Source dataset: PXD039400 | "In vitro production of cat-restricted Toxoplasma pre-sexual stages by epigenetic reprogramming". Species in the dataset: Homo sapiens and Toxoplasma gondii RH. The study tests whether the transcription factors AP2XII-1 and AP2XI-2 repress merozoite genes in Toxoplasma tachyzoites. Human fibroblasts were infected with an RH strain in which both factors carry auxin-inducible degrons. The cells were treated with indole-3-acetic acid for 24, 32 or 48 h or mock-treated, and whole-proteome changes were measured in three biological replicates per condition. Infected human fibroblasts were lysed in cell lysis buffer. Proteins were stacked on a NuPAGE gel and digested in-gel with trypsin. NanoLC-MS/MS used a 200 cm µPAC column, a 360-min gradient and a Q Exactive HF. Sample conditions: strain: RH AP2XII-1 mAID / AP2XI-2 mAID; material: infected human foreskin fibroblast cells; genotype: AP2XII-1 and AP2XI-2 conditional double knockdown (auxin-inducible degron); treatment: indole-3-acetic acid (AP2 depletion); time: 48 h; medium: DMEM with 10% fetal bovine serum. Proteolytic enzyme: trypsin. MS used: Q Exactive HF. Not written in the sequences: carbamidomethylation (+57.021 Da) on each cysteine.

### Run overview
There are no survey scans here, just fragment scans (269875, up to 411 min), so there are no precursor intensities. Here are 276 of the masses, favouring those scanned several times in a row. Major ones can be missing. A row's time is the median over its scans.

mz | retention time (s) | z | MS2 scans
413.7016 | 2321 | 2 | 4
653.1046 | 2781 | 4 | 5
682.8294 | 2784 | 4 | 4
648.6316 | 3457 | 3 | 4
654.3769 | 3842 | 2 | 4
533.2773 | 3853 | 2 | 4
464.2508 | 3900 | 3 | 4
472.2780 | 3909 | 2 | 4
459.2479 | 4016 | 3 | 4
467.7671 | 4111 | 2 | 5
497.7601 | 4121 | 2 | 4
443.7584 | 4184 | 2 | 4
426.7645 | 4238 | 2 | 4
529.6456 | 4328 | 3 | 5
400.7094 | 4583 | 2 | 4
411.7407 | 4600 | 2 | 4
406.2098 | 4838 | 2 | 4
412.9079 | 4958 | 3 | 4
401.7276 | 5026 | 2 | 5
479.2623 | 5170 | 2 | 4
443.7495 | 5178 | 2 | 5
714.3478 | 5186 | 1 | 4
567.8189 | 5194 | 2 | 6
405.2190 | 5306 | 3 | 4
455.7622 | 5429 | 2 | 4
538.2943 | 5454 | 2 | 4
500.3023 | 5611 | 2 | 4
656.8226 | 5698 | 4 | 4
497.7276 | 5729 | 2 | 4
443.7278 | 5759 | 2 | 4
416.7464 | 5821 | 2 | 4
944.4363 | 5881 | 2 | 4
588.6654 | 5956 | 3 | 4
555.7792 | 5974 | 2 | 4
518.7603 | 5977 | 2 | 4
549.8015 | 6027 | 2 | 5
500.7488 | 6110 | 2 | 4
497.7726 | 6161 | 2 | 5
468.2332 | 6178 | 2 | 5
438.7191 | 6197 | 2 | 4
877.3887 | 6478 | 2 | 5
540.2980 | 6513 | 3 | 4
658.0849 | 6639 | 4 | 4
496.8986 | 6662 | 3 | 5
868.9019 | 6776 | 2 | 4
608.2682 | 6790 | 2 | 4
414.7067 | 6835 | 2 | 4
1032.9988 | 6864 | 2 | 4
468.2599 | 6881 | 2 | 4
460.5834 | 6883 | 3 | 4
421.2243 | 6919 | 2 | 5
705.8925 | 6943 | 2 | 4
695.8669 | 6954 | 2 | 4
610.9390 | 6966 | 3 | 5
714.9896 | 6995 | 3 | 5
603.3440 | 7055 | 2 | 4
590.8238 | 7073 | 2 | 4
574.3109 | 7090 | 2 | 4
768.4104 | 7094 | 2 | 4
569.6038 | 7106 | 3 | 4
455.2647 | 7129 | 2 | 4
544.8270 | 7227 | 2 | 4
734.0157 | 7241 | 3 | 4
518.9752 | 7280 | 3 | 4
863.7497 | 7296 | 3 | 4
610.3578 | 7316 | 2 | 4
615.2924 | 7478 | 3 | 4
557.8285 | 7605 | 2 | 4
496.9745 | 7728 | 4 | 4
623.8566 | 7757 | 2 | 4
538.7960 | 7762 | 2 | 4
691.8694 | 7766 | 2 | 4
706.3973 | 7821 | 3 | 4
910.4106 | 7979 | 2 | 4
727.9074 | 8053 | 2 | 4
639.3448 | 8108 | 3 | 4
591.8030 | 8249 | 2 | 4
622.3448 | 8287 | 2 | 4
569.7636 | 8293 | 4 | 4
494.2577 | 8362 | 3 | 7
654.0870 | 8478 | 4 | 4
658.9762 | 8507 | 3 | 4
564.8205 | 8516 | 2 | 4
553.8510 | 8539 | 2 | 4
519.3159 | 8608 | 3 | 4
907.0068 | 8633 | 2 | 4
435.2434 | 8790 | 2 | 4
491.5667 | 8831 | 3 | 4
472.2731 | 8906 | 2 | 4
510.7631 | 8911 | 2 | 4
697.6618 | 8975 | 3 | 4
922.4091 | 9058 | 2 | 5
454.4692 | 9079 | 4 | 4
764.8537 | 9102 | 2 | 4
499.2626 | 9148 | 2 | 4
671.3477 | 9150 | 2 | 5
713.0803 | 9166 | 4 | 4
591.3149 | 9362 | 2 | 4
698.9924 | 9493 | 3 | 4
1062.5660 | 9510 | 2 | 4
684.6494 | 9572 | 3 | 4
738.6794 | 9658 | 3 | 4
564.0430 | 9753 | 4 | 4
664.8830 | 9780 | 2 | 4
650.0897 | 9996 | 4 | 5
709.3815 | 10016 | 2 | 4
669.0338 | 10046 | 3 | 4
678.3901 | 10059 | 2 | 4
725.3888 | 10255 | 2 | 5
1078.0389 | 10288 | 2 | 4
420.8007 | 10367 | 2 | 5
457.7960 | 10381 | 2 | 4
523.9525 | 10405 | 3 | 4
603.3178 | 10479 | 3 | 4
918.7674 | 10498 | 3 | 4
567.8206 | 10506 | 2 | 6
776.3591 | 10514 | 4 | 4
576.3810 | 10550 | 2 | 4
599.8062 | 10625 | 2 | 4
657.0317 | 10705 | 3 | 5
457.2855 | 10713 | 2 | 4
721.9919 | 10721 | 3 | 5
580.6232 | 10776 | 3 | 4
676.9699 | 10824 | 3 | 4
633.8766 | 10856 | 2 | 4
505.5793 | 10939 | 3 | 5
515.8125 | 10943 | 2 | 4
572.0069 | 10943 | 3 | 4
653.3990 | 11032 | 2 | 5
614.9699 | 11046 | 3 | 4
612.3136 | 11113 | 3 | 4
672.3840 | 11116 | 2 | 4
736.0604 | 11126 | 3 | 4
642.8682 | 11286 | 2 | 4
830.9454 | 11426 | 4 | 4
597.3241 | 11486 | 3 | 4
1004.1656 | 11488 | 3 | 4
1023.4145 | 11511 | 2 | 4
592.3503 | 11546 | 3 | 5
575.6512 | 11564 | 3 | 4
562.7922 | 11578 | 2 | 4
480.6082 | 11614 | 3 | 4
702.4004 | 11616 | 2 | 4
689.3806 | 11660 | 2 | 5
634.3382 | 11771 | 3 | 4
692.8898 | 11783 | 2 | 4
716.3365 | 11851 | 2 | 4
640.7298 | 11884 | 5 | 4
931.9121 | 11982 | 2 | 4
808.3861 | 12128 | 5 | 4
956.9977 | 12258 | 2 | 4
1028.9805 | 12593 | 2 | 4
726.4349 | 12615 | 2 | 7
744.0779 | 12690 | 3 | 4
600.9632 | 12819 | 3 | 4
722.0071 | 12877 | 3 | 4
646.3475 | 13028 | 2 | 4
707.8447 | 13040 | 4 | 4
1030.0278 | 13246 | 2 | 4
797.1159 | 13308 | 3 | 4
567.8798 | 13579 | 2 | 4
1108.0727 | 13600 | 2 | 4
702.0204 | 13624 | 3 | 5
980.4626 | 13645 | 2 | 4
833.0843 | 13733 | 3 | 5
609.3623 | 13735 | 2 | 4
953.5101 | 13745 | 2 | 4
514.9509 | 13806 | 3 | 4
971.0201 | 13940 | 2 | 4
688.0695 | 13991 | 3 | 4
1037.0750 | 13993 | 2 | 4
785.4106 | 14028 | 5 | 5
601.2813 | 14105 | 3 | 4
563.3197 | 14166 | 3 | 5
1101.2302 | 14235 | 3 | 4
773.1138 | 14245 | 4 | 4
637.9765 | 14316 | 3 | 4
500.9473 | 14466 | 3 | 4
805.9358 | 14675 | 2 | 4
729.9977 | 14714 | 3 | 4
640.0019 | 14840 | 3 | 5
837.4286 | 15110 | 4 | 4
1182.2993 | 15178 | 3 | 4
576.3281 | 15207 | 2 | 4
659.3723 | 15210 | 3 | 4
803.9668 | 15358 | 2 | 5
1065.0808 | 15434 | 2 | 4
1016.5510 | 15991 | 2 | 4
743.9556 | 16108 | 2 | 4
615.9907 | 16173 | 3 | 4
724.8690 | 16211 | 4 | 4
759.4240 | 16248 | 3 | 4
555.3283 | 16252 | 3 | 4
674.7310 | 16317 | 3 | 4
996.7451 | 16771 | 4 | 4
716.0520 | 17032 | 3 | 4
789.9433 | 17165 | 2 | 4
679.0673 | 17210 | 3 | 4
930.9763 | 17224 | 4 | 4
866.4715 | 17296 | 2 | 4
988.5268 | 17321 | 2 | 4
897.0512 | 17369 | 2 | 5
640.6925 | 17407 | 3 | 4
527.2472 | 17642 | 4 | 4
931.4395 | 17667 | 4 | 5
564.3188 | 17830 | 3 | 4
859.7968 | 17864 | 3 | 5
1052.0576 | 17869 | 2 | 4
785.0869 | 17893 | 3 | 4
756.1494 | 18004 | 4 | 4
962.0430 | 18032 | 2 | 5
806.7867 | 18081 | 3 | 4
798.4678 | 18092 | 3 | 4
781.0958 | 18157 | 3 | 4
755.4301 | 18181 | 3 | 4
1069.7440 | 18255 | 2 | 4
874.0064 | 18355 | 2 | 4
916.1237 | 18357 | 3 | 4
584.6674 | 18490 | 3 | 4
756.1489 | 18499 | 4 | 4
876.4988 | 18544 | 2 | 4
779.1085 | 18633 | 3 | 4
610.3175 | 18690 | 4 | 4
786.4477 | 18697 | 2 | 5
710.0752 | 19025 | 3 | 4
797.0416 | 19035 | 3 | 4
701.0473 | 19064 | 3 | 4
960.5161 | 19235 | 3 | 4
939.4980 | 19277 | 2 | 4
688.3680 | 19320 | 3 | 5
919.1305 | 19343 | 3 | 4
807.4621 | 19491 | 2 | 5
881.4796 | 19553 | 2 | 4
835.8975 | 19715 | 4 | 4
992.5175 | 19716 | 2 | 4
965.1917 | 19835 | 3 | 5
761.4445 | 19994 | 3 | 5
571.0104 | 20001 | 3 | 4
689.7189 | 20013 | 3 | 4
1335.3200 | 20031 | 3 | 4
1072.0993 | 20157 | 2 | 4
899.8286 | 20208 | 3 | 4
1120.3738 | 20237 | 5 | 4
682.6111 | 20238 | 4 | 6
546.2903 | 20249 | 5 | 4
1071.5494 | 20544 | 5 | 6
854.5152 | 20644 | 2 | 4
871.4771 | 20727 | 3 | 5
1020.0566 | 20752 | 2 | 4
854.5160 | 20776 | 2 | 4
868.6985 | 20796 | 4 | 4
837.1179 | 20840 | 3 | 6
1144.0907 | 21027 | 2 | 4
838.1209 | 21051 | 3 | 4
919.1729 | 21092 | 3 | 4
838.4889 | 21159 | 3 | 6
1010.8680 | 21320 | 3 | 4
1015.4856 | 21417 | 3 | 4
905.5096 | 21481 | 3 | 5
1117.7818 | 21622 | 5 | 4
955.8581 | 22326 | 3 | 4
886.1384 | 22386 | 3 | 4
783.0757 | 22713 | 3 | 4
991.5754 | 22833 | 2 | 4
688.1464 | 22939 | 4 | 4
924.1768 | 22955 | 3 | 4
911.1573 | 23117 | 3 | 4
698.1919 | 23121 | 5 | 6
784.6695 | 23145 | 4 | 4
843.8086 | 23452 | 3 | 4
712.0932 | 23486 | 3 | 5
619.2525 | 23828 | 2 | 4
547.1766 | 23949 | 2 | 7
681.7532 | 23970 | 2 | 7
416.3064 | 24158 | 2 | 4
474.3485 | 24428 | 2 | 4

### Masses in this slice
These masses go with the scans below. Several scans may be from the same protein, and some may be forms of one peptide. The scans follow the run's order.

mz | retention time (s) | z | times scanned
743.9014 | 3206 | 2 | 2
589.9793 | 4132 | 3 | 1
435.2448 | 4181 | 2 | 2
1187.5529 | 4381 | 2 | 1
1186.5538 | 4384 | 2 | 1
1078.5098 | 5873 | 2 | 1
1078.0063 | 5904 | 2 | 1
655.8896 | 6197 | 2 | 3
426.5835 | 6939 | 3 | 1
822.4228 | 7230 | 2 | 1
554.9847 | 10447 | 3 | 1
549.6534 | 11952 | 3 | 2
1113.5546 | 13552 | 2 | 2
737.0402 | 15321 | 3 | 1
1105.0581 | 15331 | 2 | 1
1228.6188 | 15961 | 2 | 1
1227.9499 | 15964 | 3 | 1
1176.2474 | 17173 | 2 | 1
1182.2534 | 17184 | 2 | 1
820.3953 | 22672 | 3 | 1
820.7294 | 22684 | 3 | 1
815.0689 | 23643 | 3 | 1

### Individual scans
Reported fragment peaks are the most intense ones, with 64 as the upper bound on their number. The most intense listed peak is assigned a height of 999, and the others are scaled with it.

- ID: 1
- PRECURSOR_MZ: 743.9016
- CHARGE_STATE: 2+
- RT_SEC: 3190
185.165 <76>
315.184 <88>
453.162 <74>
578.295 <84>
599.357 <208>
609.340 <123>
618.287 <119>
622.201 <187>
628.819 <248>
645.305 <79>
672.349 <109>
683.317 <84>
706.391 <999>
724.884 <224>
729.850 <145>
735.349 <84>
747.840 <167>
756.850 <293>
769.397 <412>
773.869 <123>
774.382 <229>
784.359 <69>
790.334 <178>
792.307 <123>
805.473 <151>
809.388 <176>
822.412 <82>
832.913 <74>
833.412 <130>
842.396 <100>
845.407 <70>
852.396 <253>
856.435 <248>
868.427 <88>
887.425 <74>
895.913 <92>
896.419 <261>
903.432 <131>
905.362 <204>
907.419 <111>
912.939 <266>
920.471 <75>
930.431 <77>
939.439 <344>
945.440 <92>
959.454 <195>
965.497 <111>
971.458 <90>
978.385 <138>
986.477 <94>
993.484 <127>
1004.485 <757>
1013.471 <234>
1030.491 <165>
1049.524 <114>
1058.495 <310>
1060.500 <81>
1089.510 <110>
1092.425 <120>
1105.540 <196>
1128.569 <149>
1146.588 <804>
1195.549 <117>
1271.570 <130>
ID: IVQPEDVPPGGPGPK
Certainty: probable
Other possibilities: n/a
Interpreted peaks:
185.165  a2
609.340  y7
628.819  y13-H2O++
706.391  y8
920.471  y10
1049.524  y11
1128.569  y12-H2O
1146.588  y12

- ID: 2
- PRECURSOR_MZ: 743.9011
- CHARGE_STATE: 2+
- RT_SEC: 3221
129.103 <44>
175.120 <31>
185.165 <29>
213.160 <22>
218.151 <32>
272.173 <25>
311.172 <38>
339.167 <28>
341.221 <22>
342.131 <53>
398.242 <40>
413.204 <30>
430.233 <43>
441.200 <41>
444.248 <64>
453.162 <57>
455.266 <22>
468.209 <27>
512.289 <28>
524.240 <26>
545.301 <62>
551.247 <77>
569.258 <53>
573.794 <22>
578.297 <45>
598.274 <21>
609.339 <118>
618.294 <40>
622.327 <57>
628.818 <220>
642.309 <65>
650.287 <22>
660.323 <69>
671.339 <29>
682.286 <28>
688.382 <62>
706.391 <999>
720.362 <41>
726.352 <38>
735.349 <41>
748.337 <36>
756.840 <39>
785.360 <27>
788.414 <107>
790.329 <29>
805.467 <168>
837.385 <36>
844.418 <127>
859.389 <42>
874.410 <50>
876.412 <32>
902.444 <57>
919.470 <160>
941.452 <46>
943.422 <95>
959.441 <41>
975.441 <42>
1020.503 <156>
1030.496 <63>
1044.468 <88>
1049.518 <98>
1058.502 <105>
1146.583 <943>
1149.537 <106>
Same precursor as scan 1. Shared peaks include that scan's y7, y8, y11 and y12.
ID: IVQPEDVPPGGPGPK
Certainty: secure
Other possibilities: n/a
Interpreted peaks:
129.103  y1-H2O
185.165  a2
213.160  b2
341.221  b3
342.131  internal PED
398.242  y4
441.200  internal PEDV
455.266  y5
512.289  y6
573.794  y12++
609.339  y7
628.818  y13-H2O++
706.391  y8
805.467  y9
1049.518  y11
1146.583  y12

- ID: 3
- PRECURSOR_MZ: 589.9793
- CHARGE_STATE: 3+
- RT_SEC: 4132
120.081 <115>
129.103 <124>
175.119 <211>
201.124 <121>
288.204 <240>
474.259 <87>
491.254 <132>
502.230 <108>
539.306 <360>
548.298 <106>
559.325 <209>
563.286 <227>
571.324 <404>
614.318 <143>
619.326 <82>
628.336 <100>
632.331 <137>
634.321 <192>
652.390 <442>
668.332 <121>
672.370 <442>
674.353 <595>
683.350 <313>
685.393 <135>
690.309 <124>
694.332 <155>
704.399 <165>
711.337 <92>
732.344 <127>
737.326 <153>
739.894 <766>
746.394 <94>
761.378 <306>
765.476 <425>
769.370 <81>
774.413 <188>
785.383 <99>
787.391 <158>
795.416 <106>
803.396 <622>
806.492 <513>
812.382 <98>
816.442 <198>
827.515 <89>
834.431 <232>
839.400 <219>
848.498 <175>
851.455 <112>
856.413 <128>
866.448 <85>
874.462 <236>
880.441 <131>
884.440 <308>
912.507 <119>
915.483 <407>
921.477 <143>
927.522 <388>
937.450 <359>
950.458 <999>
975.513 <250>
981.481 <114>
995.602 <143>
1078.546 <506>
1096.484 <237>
ID: KNELENQM(+15.99)LLNLHR
Certainty: probable
Other possibilities: n/a
Interpreted peaks:
175.119  y1
502.230  b8++
539.306  y4
614.318  b5
652.390  y5
711.337  b6-NH3
765.476  y6
856.413  b7
912.507  y7

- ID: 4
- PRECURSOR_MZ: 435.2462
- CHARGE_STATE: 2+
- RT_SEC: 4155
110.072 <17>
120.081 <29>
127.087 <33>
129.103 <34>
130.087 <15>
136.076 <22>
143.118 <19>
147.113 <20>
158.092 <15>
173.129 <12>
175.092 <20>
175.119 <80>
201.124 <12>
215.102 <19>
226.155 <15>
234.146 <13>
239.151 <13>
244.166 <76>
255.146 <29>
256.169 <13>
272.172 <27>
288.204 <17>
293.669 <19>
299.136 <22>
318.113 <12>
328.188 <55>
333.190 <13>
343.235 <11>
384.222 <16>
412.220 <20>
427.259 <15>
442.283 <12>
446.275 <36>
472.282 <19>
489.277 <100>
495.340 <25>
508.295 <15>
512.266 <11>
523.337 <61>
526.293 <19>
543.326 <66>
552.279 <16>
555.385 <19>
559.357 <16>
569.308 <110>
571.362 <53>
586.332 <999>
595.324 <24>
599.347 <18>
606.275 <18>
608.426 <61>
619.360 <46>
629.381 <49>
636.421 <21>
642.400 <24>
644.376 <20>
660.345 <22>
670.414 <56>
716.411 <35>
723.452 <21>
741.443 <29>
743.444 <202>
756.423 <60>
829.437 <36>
ID: (+42.01)-AGLPSNLR
Certainty: secure
Other possibilities: n/a
Interpreted peaks:
158.092  y1-NH3
175.119  y1
256.169  a3
288.204  y2
293.669  y5++
299.136  internal PSN
412.220  internal LPSN
489.277  y4
569.308  y5-NH3
586.332  y5

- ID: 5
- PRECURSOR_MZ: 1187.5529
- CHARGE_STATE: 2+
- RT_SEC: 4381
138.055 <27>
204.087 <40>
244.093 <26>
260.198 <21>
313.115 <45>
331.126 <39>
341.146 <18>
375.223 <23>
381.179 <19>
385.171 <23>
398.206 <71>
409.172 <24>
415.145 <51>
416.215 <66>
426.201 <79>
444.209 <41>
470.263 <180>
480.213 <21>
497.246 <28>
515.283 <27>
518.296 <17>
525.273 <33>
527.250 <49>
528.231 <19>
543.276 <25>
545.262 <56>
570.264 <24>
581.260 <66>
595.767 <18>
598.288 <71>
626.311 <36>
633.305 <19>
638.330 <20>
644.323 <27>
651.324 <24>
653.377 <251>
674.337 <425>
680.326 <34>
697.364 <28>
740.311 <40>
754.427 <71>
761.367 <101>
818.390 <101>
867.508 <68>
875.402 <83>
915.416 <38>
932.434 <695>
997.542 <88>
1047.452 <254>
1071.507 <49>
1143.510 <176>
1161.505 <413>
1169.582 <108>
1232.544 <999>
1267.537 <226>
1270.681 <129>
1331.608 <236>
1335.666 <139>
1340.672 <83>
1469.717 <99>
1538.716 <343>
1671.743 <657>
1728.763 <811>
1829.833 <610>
ID: GGESIVTGPENVANDGGGSPSDDLK at M+2
Certainty: secure
Other possibilities: n/a
Interpreted peaks:
244.093  b3
260.198  y2
313.115  b4-H2O
331.126  b4
341.146  internal PEN
375.223  y3
385.171  internal TGPE
415.145  internal PSDD
416.215  a5
426.201  b5-H2O
444.209  b5
515.283  a6
525.273  b6-H2O
528.231  internal PSDDL
543.276  b6
581.260  y12++
626.311  b7-H2O
644.323  b7
674.337  y6
761.367  y7
818.390  y8
875.402  y9
915.416  y19++
932.434  y10
1047.452  y11
1161.505  y12
1232.544  y13
1331.608  y14
1671.743  y17
1728.763  y18
1829.833  y19

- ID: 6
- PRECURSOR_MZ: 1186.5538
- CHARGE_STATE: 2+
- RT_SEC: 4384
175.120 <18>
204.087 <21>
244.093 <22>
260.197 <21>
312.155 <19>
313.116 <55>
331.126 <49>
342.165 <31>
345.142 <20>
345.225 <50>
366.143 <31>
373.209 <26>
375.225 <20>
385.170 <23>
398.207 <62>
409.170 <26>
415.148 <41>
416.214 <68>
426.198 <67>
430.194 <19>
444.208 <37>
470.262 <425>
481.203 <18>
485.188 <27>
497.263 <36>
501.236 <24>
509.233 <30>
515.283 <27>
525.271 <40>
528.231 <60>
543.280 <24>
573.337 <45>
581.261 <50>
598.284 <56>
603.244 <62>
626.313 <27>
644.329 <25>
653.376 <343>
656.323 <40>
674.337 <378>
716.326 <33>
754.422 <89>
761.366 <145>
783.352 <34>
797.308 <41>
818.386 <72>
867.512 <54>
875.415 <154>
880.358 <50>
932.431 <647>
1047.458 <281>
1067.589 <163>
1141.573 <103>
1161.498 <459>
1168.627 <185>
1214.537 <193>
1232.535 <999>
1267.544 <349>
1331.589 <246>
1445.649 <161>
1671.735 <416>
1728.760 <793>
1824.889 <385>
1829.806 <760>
ID: GGESIVTGPENVANDGGGSPSDDLK
Certainty: secure
Other possibilities: n/a
Interpreted peaks:
244.093  b3
260.197  y2
313.116  b4-H2O
331.126  b4
375.225  y3
385.170  internal TGPE
415.148  internal PSDD
416.214  a5
426.198  b5-H2O
444.208  b5
515.283  a6
525.271  b6-H2O
528.231  internal PSDDL
543.280  b6
581.261  y12++
626.313  b7-H2O
644.329  b7
656.323  y6-H2O
674.337  y6
761.366  y7
818.386  y8
875.415  y9
932.431  y10
1047.458  y11
1161.498  y12
1214.537  y13-H2O
1232.535  y13
1331.589  y14
1445.649  y15
1671.735  y17
1728.760  y18
1829.806  y19

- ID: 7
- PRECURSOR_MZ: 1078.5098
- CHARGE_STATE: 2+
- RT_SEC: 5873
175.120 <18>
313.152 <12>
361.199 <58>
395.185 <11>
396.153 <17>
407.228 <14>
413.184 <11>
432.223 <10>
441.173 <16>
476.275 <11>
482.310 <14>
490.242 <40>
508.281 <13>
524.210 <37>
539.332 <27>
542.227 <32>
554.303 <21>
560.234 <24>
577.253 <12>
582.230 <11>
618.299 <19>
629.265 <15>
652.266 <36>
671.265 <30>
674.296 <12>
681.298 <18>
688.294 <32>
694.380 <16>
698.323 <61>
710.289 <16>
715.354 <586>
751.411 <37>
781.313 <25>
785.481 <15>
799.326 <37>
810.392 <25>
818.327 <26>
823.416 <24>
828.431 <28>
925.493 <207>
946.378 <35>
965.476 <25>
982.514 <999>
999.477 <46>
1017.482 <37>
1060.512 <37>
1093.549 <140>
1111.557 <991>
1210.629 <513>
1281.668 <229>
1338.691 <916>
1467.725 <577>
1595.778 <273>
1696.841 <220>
ID: GAEGGSTQEGAVEGPLPQEWR at M+1
Certainty: secure
Other possibilities: n/a
Interpreted peaks:
175.120  y1
361.199  y2
441.173  b6-H2O
490.242  y3
542.227  b7-H2O
560.234  b7
618.299  y4
671.265  b8-NH3
688.294  b8
698.323  y5-NH3
715.354  y5
799.326  b9-H2O
828.431  y6
925.493  y7
965.476  y8-NH3
982.514  y8
1093.549  y9-H2O
1111.557  y9
1210.629  y10
1281.668  y11
1338.691  y12
1467.725  y13
1595.778  y14
1696.841  y15

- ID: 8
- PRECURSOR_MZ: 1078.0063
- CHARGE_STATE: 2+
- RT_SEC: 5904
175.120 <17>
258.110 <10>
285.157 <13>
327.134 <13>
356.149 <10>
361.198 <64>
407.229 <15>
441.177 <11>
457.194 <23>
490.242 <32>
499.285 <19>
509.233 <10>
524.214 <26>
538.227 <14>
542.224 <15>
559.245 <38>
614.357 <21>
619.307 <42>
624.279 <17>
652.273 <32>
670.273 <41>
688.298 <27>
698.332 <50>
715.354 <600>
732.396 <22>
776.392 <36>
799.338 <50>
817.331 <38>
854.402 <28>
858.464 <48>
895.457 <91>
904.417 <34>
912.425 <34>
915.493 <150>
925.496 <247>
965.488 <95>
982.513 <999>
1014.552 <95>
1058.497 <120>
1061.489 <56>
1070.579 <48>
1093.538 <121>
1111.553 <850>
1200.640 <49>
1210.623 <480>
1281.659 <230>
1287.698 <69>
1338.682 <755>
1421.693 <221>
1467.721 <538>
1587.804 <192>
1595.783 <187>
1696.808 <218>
ID: GAEGGSTQEGAVEGPLPQEWR
Certainty: secure
Other possibilities: n/a
Interpreted peaks:
175.120  y1
258.110  b3
361.198  y2
441.177  b6-H2O
490.242  y3
542.224  b7-H2O
670.273  b8-H2O
698.332  y5-NH3
715.354  y5
817.331  b9
912.425  y17-NH3++
925.496  y7
965.488  y8-NH3
982.513  y8
1093.538  y9-H2O
1111.553  y9
1210.623  y10
1281.659  y11
1338.682  y12
1467.721  y13
1595.783  y14

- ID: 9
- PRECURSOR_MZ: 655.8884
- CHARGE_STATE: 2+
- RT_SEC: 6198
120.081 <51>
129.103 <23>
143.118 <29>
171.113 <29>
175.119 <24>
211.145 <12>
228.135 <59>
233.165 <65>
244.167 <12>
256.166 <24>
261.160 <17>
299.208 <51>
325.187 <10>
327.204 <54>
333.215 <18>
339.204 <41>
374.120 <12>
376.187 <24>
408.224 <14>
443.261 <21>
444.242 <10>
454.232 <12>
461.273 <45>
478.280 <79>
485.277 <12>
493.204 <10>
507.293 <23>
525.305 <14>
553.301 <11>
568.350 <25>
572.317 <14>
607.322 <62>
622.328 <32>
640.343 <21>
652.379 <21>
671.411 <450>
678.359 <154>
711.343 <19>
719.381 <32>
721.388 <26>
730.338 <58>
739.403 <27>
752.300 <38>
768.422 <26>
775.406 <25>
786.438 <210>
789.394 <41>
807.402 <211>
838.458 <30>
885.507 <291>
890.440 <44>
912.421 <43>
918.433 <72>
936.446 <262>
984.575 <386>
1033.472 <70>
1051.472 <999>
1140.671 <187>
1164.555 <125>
ID: AVGVVVDPIQSVK
Certainty: secure
Other possibilities: n/a
Interpreted peaks:
129.103  y1-H2O
143.118  a2
171.113  b2
228.135  b3
256.166  internal VGV
299.208  a4
327.204  b4
333.215  y3
339.204  internal PIQ
443.261  y8++
444.242  y4-NH3
454.232  internal DPIQ
461.273  y4
525.305  internal PIQSV
671.411  y6
768.422  y7-H2O
786.438  y7
885.507  y8
984.575  y9
1140.671  y11

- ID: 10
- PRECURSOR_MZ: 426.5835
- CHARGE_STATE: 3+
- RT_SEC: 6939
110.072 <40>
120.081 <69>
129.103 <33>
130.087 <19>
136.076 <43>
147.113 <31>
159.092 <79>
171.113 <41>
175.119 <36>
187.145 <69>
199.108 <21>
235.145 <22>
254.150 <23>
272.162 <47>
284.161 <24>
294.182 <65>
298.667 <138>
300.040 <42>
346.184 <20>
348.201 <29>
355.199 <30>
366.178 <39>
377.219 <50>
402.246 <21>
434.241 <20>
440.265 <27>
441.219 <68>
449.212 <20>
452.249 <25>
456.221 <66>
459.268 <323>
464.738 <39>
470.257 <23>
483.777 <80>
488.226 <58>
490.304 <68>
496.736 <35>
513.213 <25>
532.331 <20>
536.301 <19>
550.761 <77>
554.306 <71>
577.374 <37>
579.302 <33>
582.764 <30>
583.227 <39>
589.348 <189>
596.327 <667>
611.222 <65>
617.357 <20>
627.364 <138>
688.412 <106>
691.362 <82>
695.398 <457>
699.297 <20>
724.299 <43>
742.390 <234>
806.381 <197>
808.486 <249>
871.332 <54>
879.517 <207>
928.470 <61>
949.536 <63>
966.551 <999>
ID: PTISALVHGLNR
Certainty: secure
Other possibilities: n/a
Interpreted peaks:
110.072  immonium H
171.113  a2
175.119  y1
199.108  b2
254.150  internal ISA-H2O
272.162  internal ISA
294.182  b3-H2O
298.667  y5++
348.201  y6++
402.246  y3
440.265  y8++
452.249  b5-H2O
459.268  y4
470.257  b5
483.777  y9++
579.302  y5-NH3
596.327  y5
695.398  y6
808.486  y7
879.517  y8
966.551  y9

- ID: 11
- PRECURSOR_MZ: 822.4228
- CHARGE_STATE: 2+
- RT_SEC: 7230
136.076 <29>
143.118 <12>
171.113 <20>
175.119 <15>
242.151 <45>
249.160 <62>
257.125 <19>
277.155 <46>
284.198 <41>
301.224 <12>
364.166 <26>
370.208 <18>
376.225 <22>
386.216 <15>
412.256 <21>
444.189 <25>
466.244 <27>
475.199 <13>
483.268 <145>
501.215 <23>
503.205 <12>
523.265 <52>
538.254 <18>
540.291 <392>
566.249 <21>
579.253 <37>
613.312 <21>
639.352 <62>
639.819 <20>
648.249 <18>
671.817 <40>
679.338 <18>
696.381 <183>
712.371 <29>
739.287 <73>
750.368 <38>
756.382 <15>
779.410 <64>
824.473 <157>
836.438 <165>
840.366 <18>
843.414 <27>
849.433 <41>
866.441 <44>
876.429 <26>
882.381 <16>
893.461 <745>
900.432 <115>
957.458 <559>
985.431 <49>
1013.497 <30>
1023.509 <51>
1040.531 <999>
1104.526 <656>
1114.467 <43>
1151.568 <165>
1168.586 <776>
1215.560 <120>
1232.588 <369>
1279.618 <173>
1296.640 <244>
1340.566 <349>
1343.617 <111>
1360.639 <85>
ID: GLLQQFGGM(+15.99)GVGPPNR
Certainty: secure
Other possibilities: n/a
Interpreted peaks:
143.118  a2
171.113  b2
175.119  y1
284.198  b3
370.208  internal LQQ
386.216  y3
412.256  b4
466.244  y4-NH3
483.268  y4
523.265  y5-NH3
540.291  y5
639.352  y6
696.381  y7
836.438  y9-CH4SO
843.414  y8
893.461  y10-CH4SO
900.432  y9
957.458  y10
1040.531  y11-CH4SO
1104.526  y11
1168.586  y12-CH4SO
1215.560  y12-NH3
1232.588  y12
1296.640  y13-CH4SO
1343.617  y13-NH3
1360.639  y13

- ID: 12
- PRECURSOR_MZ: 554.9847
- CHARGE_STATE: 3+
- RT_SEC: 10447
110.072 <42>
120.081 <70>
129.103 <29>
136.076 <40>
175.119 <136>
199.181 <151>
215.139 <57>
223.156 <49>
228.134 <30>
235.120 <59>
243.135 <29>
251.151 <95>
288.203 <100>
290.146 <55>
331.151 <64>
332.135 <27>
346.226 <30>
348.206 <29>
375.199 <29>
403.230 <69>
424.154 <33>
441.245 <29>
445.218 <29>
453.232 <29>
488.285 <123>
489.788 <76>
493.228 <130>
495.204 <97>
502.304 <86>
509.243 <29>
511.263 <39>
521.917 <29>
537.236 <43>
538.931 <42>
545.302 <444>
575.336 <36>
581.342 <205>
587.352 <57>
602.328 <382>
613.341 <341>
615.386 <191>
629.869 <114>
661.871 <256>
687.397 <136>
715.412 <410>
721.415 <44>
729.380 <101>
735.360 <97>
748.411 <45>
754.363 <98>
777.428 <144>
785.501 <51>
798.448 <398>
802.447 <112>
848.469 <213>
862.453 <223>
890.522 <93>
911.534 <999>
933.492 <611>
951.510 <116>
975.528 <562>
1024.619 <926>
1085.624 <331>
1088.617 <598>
ID: LINPHLLM(+15.99)LGQELR
Certainty: secure
Other possibilities: n/a
Interpreted peaks:
110.072  immonium H
175.119  y1
199.181  a2
288.203  y2
348.206  internal PHL
545.302  y4
575.336  b5
581.342  y10-CH4SO++
602.328  y5
613.341  y10++
629.869  y11-CH4SO++
661.871  y11++
715.412  y6
798.448  y7-CH4SO
862.453  y7
911.534  y8-CH4SO
975.528  y8
1024.619  y9-CH4SO
1088.617  y9

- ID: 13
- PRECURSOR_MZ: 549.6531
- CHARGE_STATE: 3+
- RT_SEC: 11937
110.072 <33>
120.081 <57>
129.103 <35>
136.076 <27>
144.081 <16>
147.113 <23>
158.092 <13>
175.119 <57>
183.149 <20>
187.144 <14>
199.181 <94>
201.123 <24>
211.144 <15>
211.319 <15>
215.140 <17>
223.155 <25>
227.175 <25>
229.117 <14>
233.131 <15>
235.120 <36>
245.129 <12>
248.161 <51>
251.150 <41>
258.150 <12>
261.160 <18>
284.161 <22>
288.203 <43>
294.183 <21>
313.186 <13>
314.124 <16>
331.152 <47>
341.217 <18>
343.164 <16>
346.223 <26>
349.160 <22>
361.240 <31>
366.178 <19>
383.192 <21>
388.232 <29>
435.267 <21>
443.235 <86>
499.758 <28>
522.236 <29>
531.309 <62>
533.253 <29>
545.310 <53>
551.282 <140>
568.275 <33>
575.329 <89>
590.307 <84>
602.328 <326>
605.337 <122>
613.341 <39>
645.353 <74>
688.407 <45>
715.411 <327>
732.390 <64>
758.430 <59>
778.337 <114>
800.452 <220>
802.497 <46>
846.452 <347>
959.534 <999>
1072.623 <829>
Against scan 12, this peptide measures about 15.99 Da lighter. Recurring here: that scan's b5, y1, y2, y4, y5 and y6. Shifted by that mass, divided by the ion's charge: scan 12's y7 to 846.452, y8 to 959.534, y9 to 1072.623, y10++ to 605.337.
ID: LINPHLLMLGQELR
Certainty: secure
Other possibilities: n/a
Interpreted peaks:
110.072  immonium H
158.092  y1-NH3
175.119  y1
199.181  a2
223.155  internal HL-CO
227.175  b2
235.120  internal PH
251.150  internal HL
288.203  y2
341.217  b3
349.160  internal NPH
545.310  y4
575.329  b5
602.328  y5
605.337  y10++
645.353  y11-NH3++
688.407  b6
715.411  y6
758.430  y13-H2O++
846.452  y7
959.534  y8
1072.623  y9

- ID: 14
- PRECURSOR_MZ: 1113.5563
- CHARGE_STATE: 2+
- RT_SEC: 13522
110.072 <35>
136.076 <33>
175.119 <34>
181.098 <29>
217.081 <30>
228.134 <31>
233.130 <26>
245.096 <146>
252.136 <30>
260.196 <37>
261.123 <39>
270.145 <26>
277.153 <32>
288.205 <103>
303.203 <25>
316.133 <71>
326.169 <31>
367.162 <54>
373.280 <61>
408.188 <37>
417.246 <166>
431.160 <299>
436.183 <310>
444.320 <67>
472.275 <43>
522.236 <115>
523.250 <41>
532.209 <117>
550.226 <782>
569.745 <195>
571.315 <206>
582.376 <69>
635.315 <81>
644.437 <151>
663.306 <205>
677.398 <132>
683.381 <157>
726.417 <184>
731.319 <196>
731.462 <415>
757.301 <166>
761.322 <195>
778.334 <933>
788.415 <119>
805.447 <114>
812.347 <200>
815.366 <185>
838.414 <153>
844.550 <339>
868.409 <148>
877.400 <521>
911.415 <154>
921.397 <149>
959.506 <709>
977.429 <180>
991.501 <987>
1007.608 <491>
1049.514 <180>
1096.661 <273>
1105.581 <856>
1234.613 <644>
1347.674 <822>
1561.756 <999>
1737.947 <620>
ID: DQPM(+15.99)ADTSEQVYISSLALLK at M+1
Certainty: probable
Other possibilities: n/a
Interpreted peaks:
136.076  immonium Y
260.196  y2
316.133  internal PM(+15.99)A
373.280  y3
431.160  internal PM(+15.99)AD
444.320  y4
532.209  internal PM(+15.99)ADT
644.437  y6
731.462  y7
844.550  y8
959.506  y18-CH4SO++
991.501  y18++
1007.608  y9
1737.947  y16

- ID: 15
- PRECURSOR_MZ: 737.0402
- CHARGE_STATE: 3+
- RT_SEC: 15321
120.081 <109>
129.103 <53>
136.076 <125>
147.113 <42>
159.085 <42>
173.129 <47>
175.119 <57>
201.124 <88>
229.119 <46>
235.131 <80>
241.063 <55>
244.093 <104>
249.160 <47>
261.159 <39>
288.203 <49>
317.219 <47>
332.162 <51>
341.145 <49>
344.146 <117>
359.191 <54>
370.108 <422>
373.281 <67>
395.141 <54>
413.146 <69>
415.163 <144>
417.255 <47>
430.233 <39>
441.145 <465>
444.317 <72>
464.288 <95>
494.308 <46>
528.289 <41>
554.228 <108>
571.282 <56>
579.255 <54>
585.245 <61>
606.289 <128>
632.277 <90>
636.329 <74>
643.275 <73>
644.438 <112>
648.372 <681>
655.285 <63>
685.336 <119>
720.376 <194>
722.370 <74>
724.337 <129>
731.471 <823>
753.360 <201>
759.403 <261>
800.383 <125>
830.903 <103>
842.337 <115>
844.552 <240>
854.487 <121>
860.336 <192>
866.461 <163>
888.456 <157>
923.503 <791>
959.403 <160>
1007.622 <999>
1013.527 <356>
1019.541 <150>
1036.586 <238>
ID: DQPMADTSEQVYISSLALLK
Certainty: probable
Other possibilities: n/a
Interpreted peaks:
129.103  y1-H2O
136.076  immonium Y
147.113  y1
244.093  b2
341.145  b3
359.191  internal SSLA
373.281  y3
415.163  internal PMAD
444.317  y4
644.438  y6
731.471  y7
844.552  y8
1007.622  y9

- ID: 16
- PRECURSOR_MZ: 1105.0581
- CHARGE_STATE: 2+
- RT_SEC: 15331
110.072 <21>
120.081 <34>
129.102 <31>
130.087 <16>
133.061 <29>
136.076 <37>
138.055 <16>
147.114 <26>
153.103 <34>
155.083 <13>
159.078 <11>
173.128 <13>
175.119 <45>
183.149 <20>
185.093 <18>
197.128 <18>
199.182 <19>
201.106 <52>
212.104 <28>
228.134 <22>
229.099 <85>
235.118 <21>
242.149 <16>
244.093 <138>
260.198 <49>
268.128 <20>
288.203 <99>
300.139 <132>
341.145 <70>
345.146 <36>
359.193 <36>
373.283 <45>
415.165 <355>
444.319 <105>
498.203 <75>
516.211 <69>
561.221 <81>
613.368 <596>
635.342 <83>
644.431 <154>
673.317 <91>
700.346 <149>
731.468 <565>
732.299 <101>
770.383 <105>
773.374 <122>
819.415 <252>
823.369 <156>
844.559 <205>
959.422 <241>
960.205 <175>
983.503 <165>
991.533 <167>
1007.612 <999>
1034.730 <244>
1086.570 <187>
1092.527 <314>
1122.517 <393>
Same neutral mass as scan 15, in a different charge state and at about the same time. Recurring here: that scan's b3, y1, y3, y4, y6, y7, y8 and y9.
ID: DQPMADTSEQVYISSLALLK
Certainty: secure
Other possibilities: n/a
Interpreted peaks:
129.102  y1-H2O
130.087  y1-NH3
136.076  immonium Y
147.114  y1
244.093  b2
260.198  y2
300.139  internal PMA
341.145  b3
359.193  internal SSLA
373.283  y3
415.165  internal PMAD
444.319  y4
516.211  internal PMADT
644.431  y6
731.468  y7
844.559  y8
983.503  y18++
1007.612  y9

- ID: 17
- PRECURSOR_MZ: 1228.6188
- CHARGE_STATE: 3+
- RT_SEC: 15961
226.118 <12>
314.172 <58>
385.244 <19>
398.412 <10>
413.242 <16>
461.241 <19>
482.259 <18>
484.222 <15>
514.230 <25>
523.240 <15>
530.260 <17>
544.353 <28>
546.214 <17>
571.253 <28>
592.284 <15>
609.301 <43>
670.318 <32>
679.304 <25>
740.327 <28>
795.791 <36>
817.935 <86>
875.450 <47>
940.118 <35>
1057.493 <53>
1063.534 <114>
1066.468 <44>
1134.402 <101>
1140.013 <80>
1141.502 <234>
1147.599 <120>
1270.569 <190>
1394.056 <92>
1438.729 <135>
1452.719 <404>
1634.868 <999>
ID: VVDVFSMPQSGNSVSVEAVDPVYQTEMLEQLKR at M+2
Certainty: probable
Other possibilities: n/a
Interpreted peaks:
226.118  internal PQ
314.172  b3
385.244  a4
413.242  b4
461.241  internal VDVF
544.353  y4
571.253  internal PQSGNS
817.935  y13++
875.450  b8
1147.599  y9
1438.729  y11
1452.719  y26++
1634.868  y13

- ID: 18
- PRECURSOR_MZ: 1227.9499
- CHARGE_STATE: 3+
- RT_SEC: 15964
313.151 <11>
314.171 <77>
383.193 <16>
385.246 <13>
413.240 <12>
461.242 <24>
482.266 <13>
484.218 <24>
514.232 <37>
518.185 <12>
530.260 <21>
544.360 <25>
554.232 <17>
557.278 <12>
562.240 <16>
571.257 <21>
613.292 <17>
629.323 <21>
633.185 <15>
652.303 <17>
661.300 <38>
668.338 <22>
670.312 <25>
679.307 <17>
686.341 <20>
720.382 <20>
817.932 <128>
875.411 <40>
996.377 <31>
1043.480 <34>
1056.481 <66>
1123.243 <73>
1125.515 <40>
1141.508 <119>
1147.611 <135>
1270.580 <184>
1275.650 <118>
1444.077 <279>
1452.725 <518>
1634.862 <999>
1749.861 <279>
ID: VVDVFSMPQSGNSVSVEAVDPVYQTEMLEQLKR
Certainty: probable
Other possibilities: n/a
Interpreted peaks:
313.151  internal PQS
314.171  b3
383.193  internal AVDP
385.246  a4
413.240  b4
461.242  internal VDVF
484.218  internal PQSGN
544.360  y4
629.323  b6-H2O
817.932  y13++
1147.611  y9
1452.725  y26++
1634.862  y13
1749.861  y14

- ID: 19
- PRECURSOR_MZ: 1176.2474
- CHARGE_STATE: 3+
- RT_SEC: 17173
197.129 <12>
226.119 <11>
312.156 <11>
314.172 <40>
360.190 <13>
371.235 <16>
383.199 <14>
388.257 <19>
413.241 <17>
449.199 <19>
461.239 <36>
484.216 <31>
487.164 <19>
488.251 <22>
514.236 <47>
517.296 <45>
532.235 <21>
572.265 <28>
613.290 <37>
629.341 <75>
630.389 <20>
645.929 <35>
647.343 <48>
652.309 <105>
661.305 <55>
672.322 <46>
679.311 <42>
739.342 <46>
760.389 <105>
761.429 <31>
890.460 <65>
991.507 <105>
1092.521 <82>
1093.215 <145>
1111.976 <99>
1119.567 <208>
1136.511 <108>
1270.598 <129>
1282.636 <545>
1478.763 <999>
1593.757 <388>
ID: VVDVFSMPQSGNSVSVEAVDPVYQTEMLEQLK at M+1
Certainty: probable
Other possibilities: n/a
Interpreted peaks:
197.129  internal PV
226.119  internal PQ
312.156  internal VDP
314.172  b3
360.190  internal PVY
371.235  y3-NH3
388.257  y3
413.241  b4
461.239  internal VDVF
484.216  internal PQSGN
488.251  internal PVYQ
517.296  y4
629.341  b6-H2O
630.389  y5
647.343  b6
761.429  y6
890.460  y7
991.507  y8
1119.567  y9
1282.636  y10
1478.763  y12
1593.757  y13

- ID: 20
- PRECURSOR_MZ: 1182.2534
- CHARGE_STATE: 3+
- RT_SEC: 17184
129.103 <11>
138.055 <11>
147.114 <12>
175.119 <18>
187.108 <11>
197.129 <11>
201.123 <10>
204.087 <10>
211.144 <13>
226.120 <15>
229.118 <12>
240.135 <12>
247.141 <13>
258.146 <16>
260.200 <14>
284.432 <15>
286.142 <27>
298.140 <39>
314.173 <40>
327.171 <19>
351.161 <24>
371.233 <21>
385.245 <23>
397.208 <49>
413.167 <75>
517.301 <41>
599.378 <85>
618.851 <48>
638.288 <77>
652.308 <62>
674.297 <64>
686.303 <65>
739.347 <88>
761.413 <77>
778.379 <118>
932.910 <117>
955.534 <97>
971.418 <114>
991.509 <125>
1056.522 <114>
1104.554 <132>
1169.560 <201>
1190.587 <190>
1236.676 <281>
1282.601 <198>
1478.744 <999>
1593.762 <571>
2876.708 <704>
ID: VVDVFSM(+15.99)PQSGNSVSVEAVDPVYQTEMLEQLK at M+3
Certainty: uncertain
Other possibilities: VVDVFSMP(+15.99)QSGNSVSVEAVDPVYQTEMLEQLK at M+3 - outside chance
Same sequence; the site is what is uncertain.
Interpreted peaks for the leading candidate:
129.103  y1-H2O
147.114  y1
260.200  y2
286.142  internal AVD
314.173  b3
371.233  y3-NH3
517.301  y4
761.413  y6
991.509  y8
1478.744  y12
1593.762  y13

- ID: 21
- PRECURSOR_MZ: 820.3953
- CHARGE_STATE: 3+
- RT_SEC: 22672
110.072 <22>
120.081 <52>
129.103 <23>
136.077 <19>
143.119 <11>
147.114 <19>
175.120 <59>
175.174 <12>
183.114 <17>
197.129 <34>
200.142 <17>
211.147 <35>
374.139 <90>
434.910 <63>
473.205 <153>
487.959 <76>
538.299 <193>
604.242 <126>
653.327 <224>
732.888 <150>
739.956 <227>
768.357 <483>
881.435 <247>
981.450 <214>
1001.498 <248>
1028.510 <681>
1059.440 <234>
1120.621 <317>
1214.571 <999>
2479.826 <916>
ID: AGVPMEVM(+15.99)GLMLGEFIDDYTVR
Certainty: uncertain
Other possibilities: AGVPM(+15.99)EVMGLMLGEFIDDYTVR - uncertain; AGVPMEVMGLM(+15.99)LGEFIDDYTVR - outside chance
Same sequence; the site is what is uncertain.
Interpreted peaks for the leading candidate:
120.081  immonium F
136.077  immonium Y
175.120  y1
197.129  internal VP
200.142  a3
538.299  y4
653.327  y5
768.357  y6
881.435  y7
1001.498  b10
1028.510  y8
1214.571  y10

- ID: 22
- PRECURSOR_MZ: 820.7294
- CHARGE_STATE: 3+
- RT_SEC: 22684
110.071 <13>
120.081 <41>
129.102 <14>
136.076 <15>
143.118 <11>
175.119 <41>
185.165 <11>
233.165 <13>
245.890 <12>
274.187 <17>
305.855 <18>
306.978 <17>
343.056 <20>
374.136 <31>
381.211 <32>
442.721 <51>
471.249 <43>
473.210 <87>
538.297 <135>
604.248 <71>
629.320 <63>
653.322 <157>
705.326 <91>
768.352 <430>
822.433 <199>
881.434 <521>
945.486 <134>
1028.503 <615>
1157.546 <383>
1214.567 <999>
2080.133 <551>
ID: AGVPMEVMGLM(+15.99)LGEFIDDYTVR at M+1
Certainty: outside chance
Other possibilities: AGVPMEVM(+15.99)GLMLGEFIDDYTVR at M+1 - outside chance; AGVPM(+15.99)EVMGLMLGEFIDDYTVR at M+1 - outside chance
Same sequence; the site is what is uncertain.
Interpreted peaks for the leading candidate:
120.081  immonium F
136.076  immonium Y
175.119  y1
274.187  y2
538.297  y4
653.322  y5
768.352  y6
881.434  y7
1028.503  y8
1157.546  y9
1214.567  y10

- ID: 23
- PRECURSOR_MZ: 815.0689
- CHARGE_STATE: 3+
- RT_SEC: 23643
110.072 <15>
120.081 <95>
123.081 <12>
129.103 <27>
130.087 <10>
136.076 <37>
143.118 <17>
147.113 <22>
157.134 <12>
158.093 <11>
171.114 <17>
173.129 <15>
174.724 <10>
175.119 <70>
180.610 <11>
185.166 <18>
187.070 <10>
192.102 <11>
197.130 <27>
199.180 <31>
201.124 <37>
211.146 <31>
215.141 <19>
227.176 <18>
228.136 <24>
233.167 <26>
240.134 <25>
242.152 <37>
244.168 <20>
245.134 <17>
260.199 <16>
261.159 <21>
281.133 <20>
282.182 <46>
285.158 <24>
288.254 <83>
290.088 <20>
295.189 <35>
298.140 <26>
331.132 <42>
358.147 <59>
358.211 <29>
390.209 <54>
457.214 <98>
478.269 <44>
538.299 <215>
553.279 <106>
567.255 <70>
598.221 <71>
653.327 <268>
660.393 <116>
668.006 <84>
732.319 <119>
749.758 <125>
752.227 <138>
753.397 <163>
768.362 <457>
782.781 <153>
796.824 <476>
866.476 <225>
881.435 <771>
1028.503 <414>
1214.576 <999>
ID: AGVPMEVMGLMLGEFIDDYTVR
Certainty: probable
Other possibilities: n/a
Interpreted peaks:
120.081  immonium F
136.076  immonium Y
143.118  internal GL-CO
158.093  y1-NH3
171.114  internal GL
173.129  internal TV-CO
175.119  y1
187.070  internal GE
197.130  internal VP
201.124  internal TV
228.136  b3
233.167  internal FI-CO
245.134  internal LM
261.159  internal FI
358.147  internal PME
358.211  y3-NH3
457.214  internal VPME
538.299  y4
567.255  b6-H2O
653.327  y5
768.362  y6
881.435  y7
1028.503  y8
1214.576  y10

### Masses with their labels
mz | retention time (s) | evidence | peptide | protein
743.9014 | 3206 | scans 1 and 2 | IVQPEDVPPGGPGPK | cAMP-dependent protein kinase (A0A7J6KEG7)
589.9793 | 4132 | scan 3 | KNELENQM(+15.99)LLNLHR | 26S proteasome non-ATPase subunit, putative (B9PHM3)
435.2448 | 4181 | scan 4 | (+42.01)-AGLPSNLR | 26S proteasome non-ATPase subunit, putative (B9PHM3)
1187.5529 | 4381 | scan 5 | GGESIVTGPENVANDGGGSPSDDLK at M+2 | cAMP-dependent protein kinase (A0A7J6KEG7)
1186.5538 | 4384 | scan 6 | GGESIVTGPENVANDGGGSPSDDLK | cAMP-dependent protein kinase (A0A7J6KEG7)
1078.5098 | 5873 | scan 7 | GAEGGSTQEGAVEGPLPQEWR at M+1 | cAMP-dependent protein kinase (A0A7J6KEG7)
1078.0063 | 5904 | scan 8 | GAEGGSTQEGAVEGPLPQEWR | cAMP-dependent protein kinase (A0A7J6KEG7)
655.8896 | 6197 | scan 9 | AVGVVVDPIQSVK | 26S proteasome non-ATPase subunit, putative (B9PHM3)
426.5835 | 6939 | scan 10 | PTISALVHGLNR | 26S proteasome non-ATPase subunit, putative (B9PHM3)
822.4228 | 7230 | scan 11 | GLLQQFGGM(+15.99)GVGPPNR | 26S proteasome non-ATPase subunit, putative (B9PHM3)
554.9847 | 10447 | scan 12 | LINPHLLM(+15.99)LGQELR | 26S proteasome non-ATPase subunit, putative (B9PHM3)
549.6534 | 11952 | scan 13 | LINPHLLMLGQELR | 26S proteasome non-ATPase subunit, putative (B9PHM3)
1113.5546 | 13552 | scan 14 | DQPM(+15.99)ADTSEQVYISSLALLK at M+1 | 26S proteasome non-ATPase subunit, putative (B9PHM3)
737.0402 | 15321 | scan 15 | DQPMADTSEQVYISSLALLK | 26S proteasome non-ATPase subunit, putative (B9PHM3)
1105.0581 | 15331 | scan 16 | DQPMADTSEQVYISSLALLK | 26S proteasome non-ATPase subunit, putative (B9PHM3)
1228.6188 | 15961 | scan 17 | VVDVFSMPQSGNSVSVEAVDPVYQTEMLEQLKR at M+2 | 26S proteasome non-ATPase subunit, putative (B9PHM3)
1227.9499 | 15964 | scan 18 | VVDVFSMPQSGNSVSVEAVDPVYQTEMLEQLKR | 26S proteasome non-ATPase subunit, putative (B9PHM3)
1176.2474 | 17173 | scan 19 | VVDVFSMPQSGNSVSVEAVDPVYQTEMLEQLK at M+1 | 26S proteasome non-ATPase subunit, putative (B9PHM3)
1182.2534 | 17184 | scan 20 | VVDVFSM(+15.99)PQSGNSVSVEAVDPVYQTEMLEQLK at M+3 (site uncertain) | 26S proteasome non-ATPase subunit, putative (B9PHM3)
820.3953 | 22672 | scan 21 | AGVPMEVM(+15.99)GLMLGEFIDDYTVR (site uncertain) | 26S proteasome non-ATPase subunit, putative (B9PHM3)
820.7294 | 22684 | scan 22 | AGVPMEVMGLM(+15.99)LGEFIDDYTVR at M+1 (site uncertain) | 26S proteasome non-ATPase subunit, putative (B9PHM3)
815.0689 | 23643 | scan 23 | AGVPMEVMGLMLGEFIDDYTVR | 26S proteasome non-ATPase subunit, putative (B9PHM3)

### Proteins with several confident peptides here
- Scans 1, 2, 5, 6, 7 and 8: 3 peptides of cAMP-dependent protein kinase (TGRH88_021120, A0A7J6KEG7, Toxoplasma gondii). These scans cover residues 58-78 and 104-143 of its 580 residues.
- Scans 3, 4, 9, 10, 11, 12, 13, 14, 15, 16, 17, 18, 19, 20, 21, 22 and 23: 10 peptides of 26S proteasome non-ATPase subunit, putative (BN1205_017070, B9PHM3, Toxoplasma gondii). These scans cover residues 2-45, 52-106, 145-157, 167-180, 192-203 and 214-227 of its 314 residues.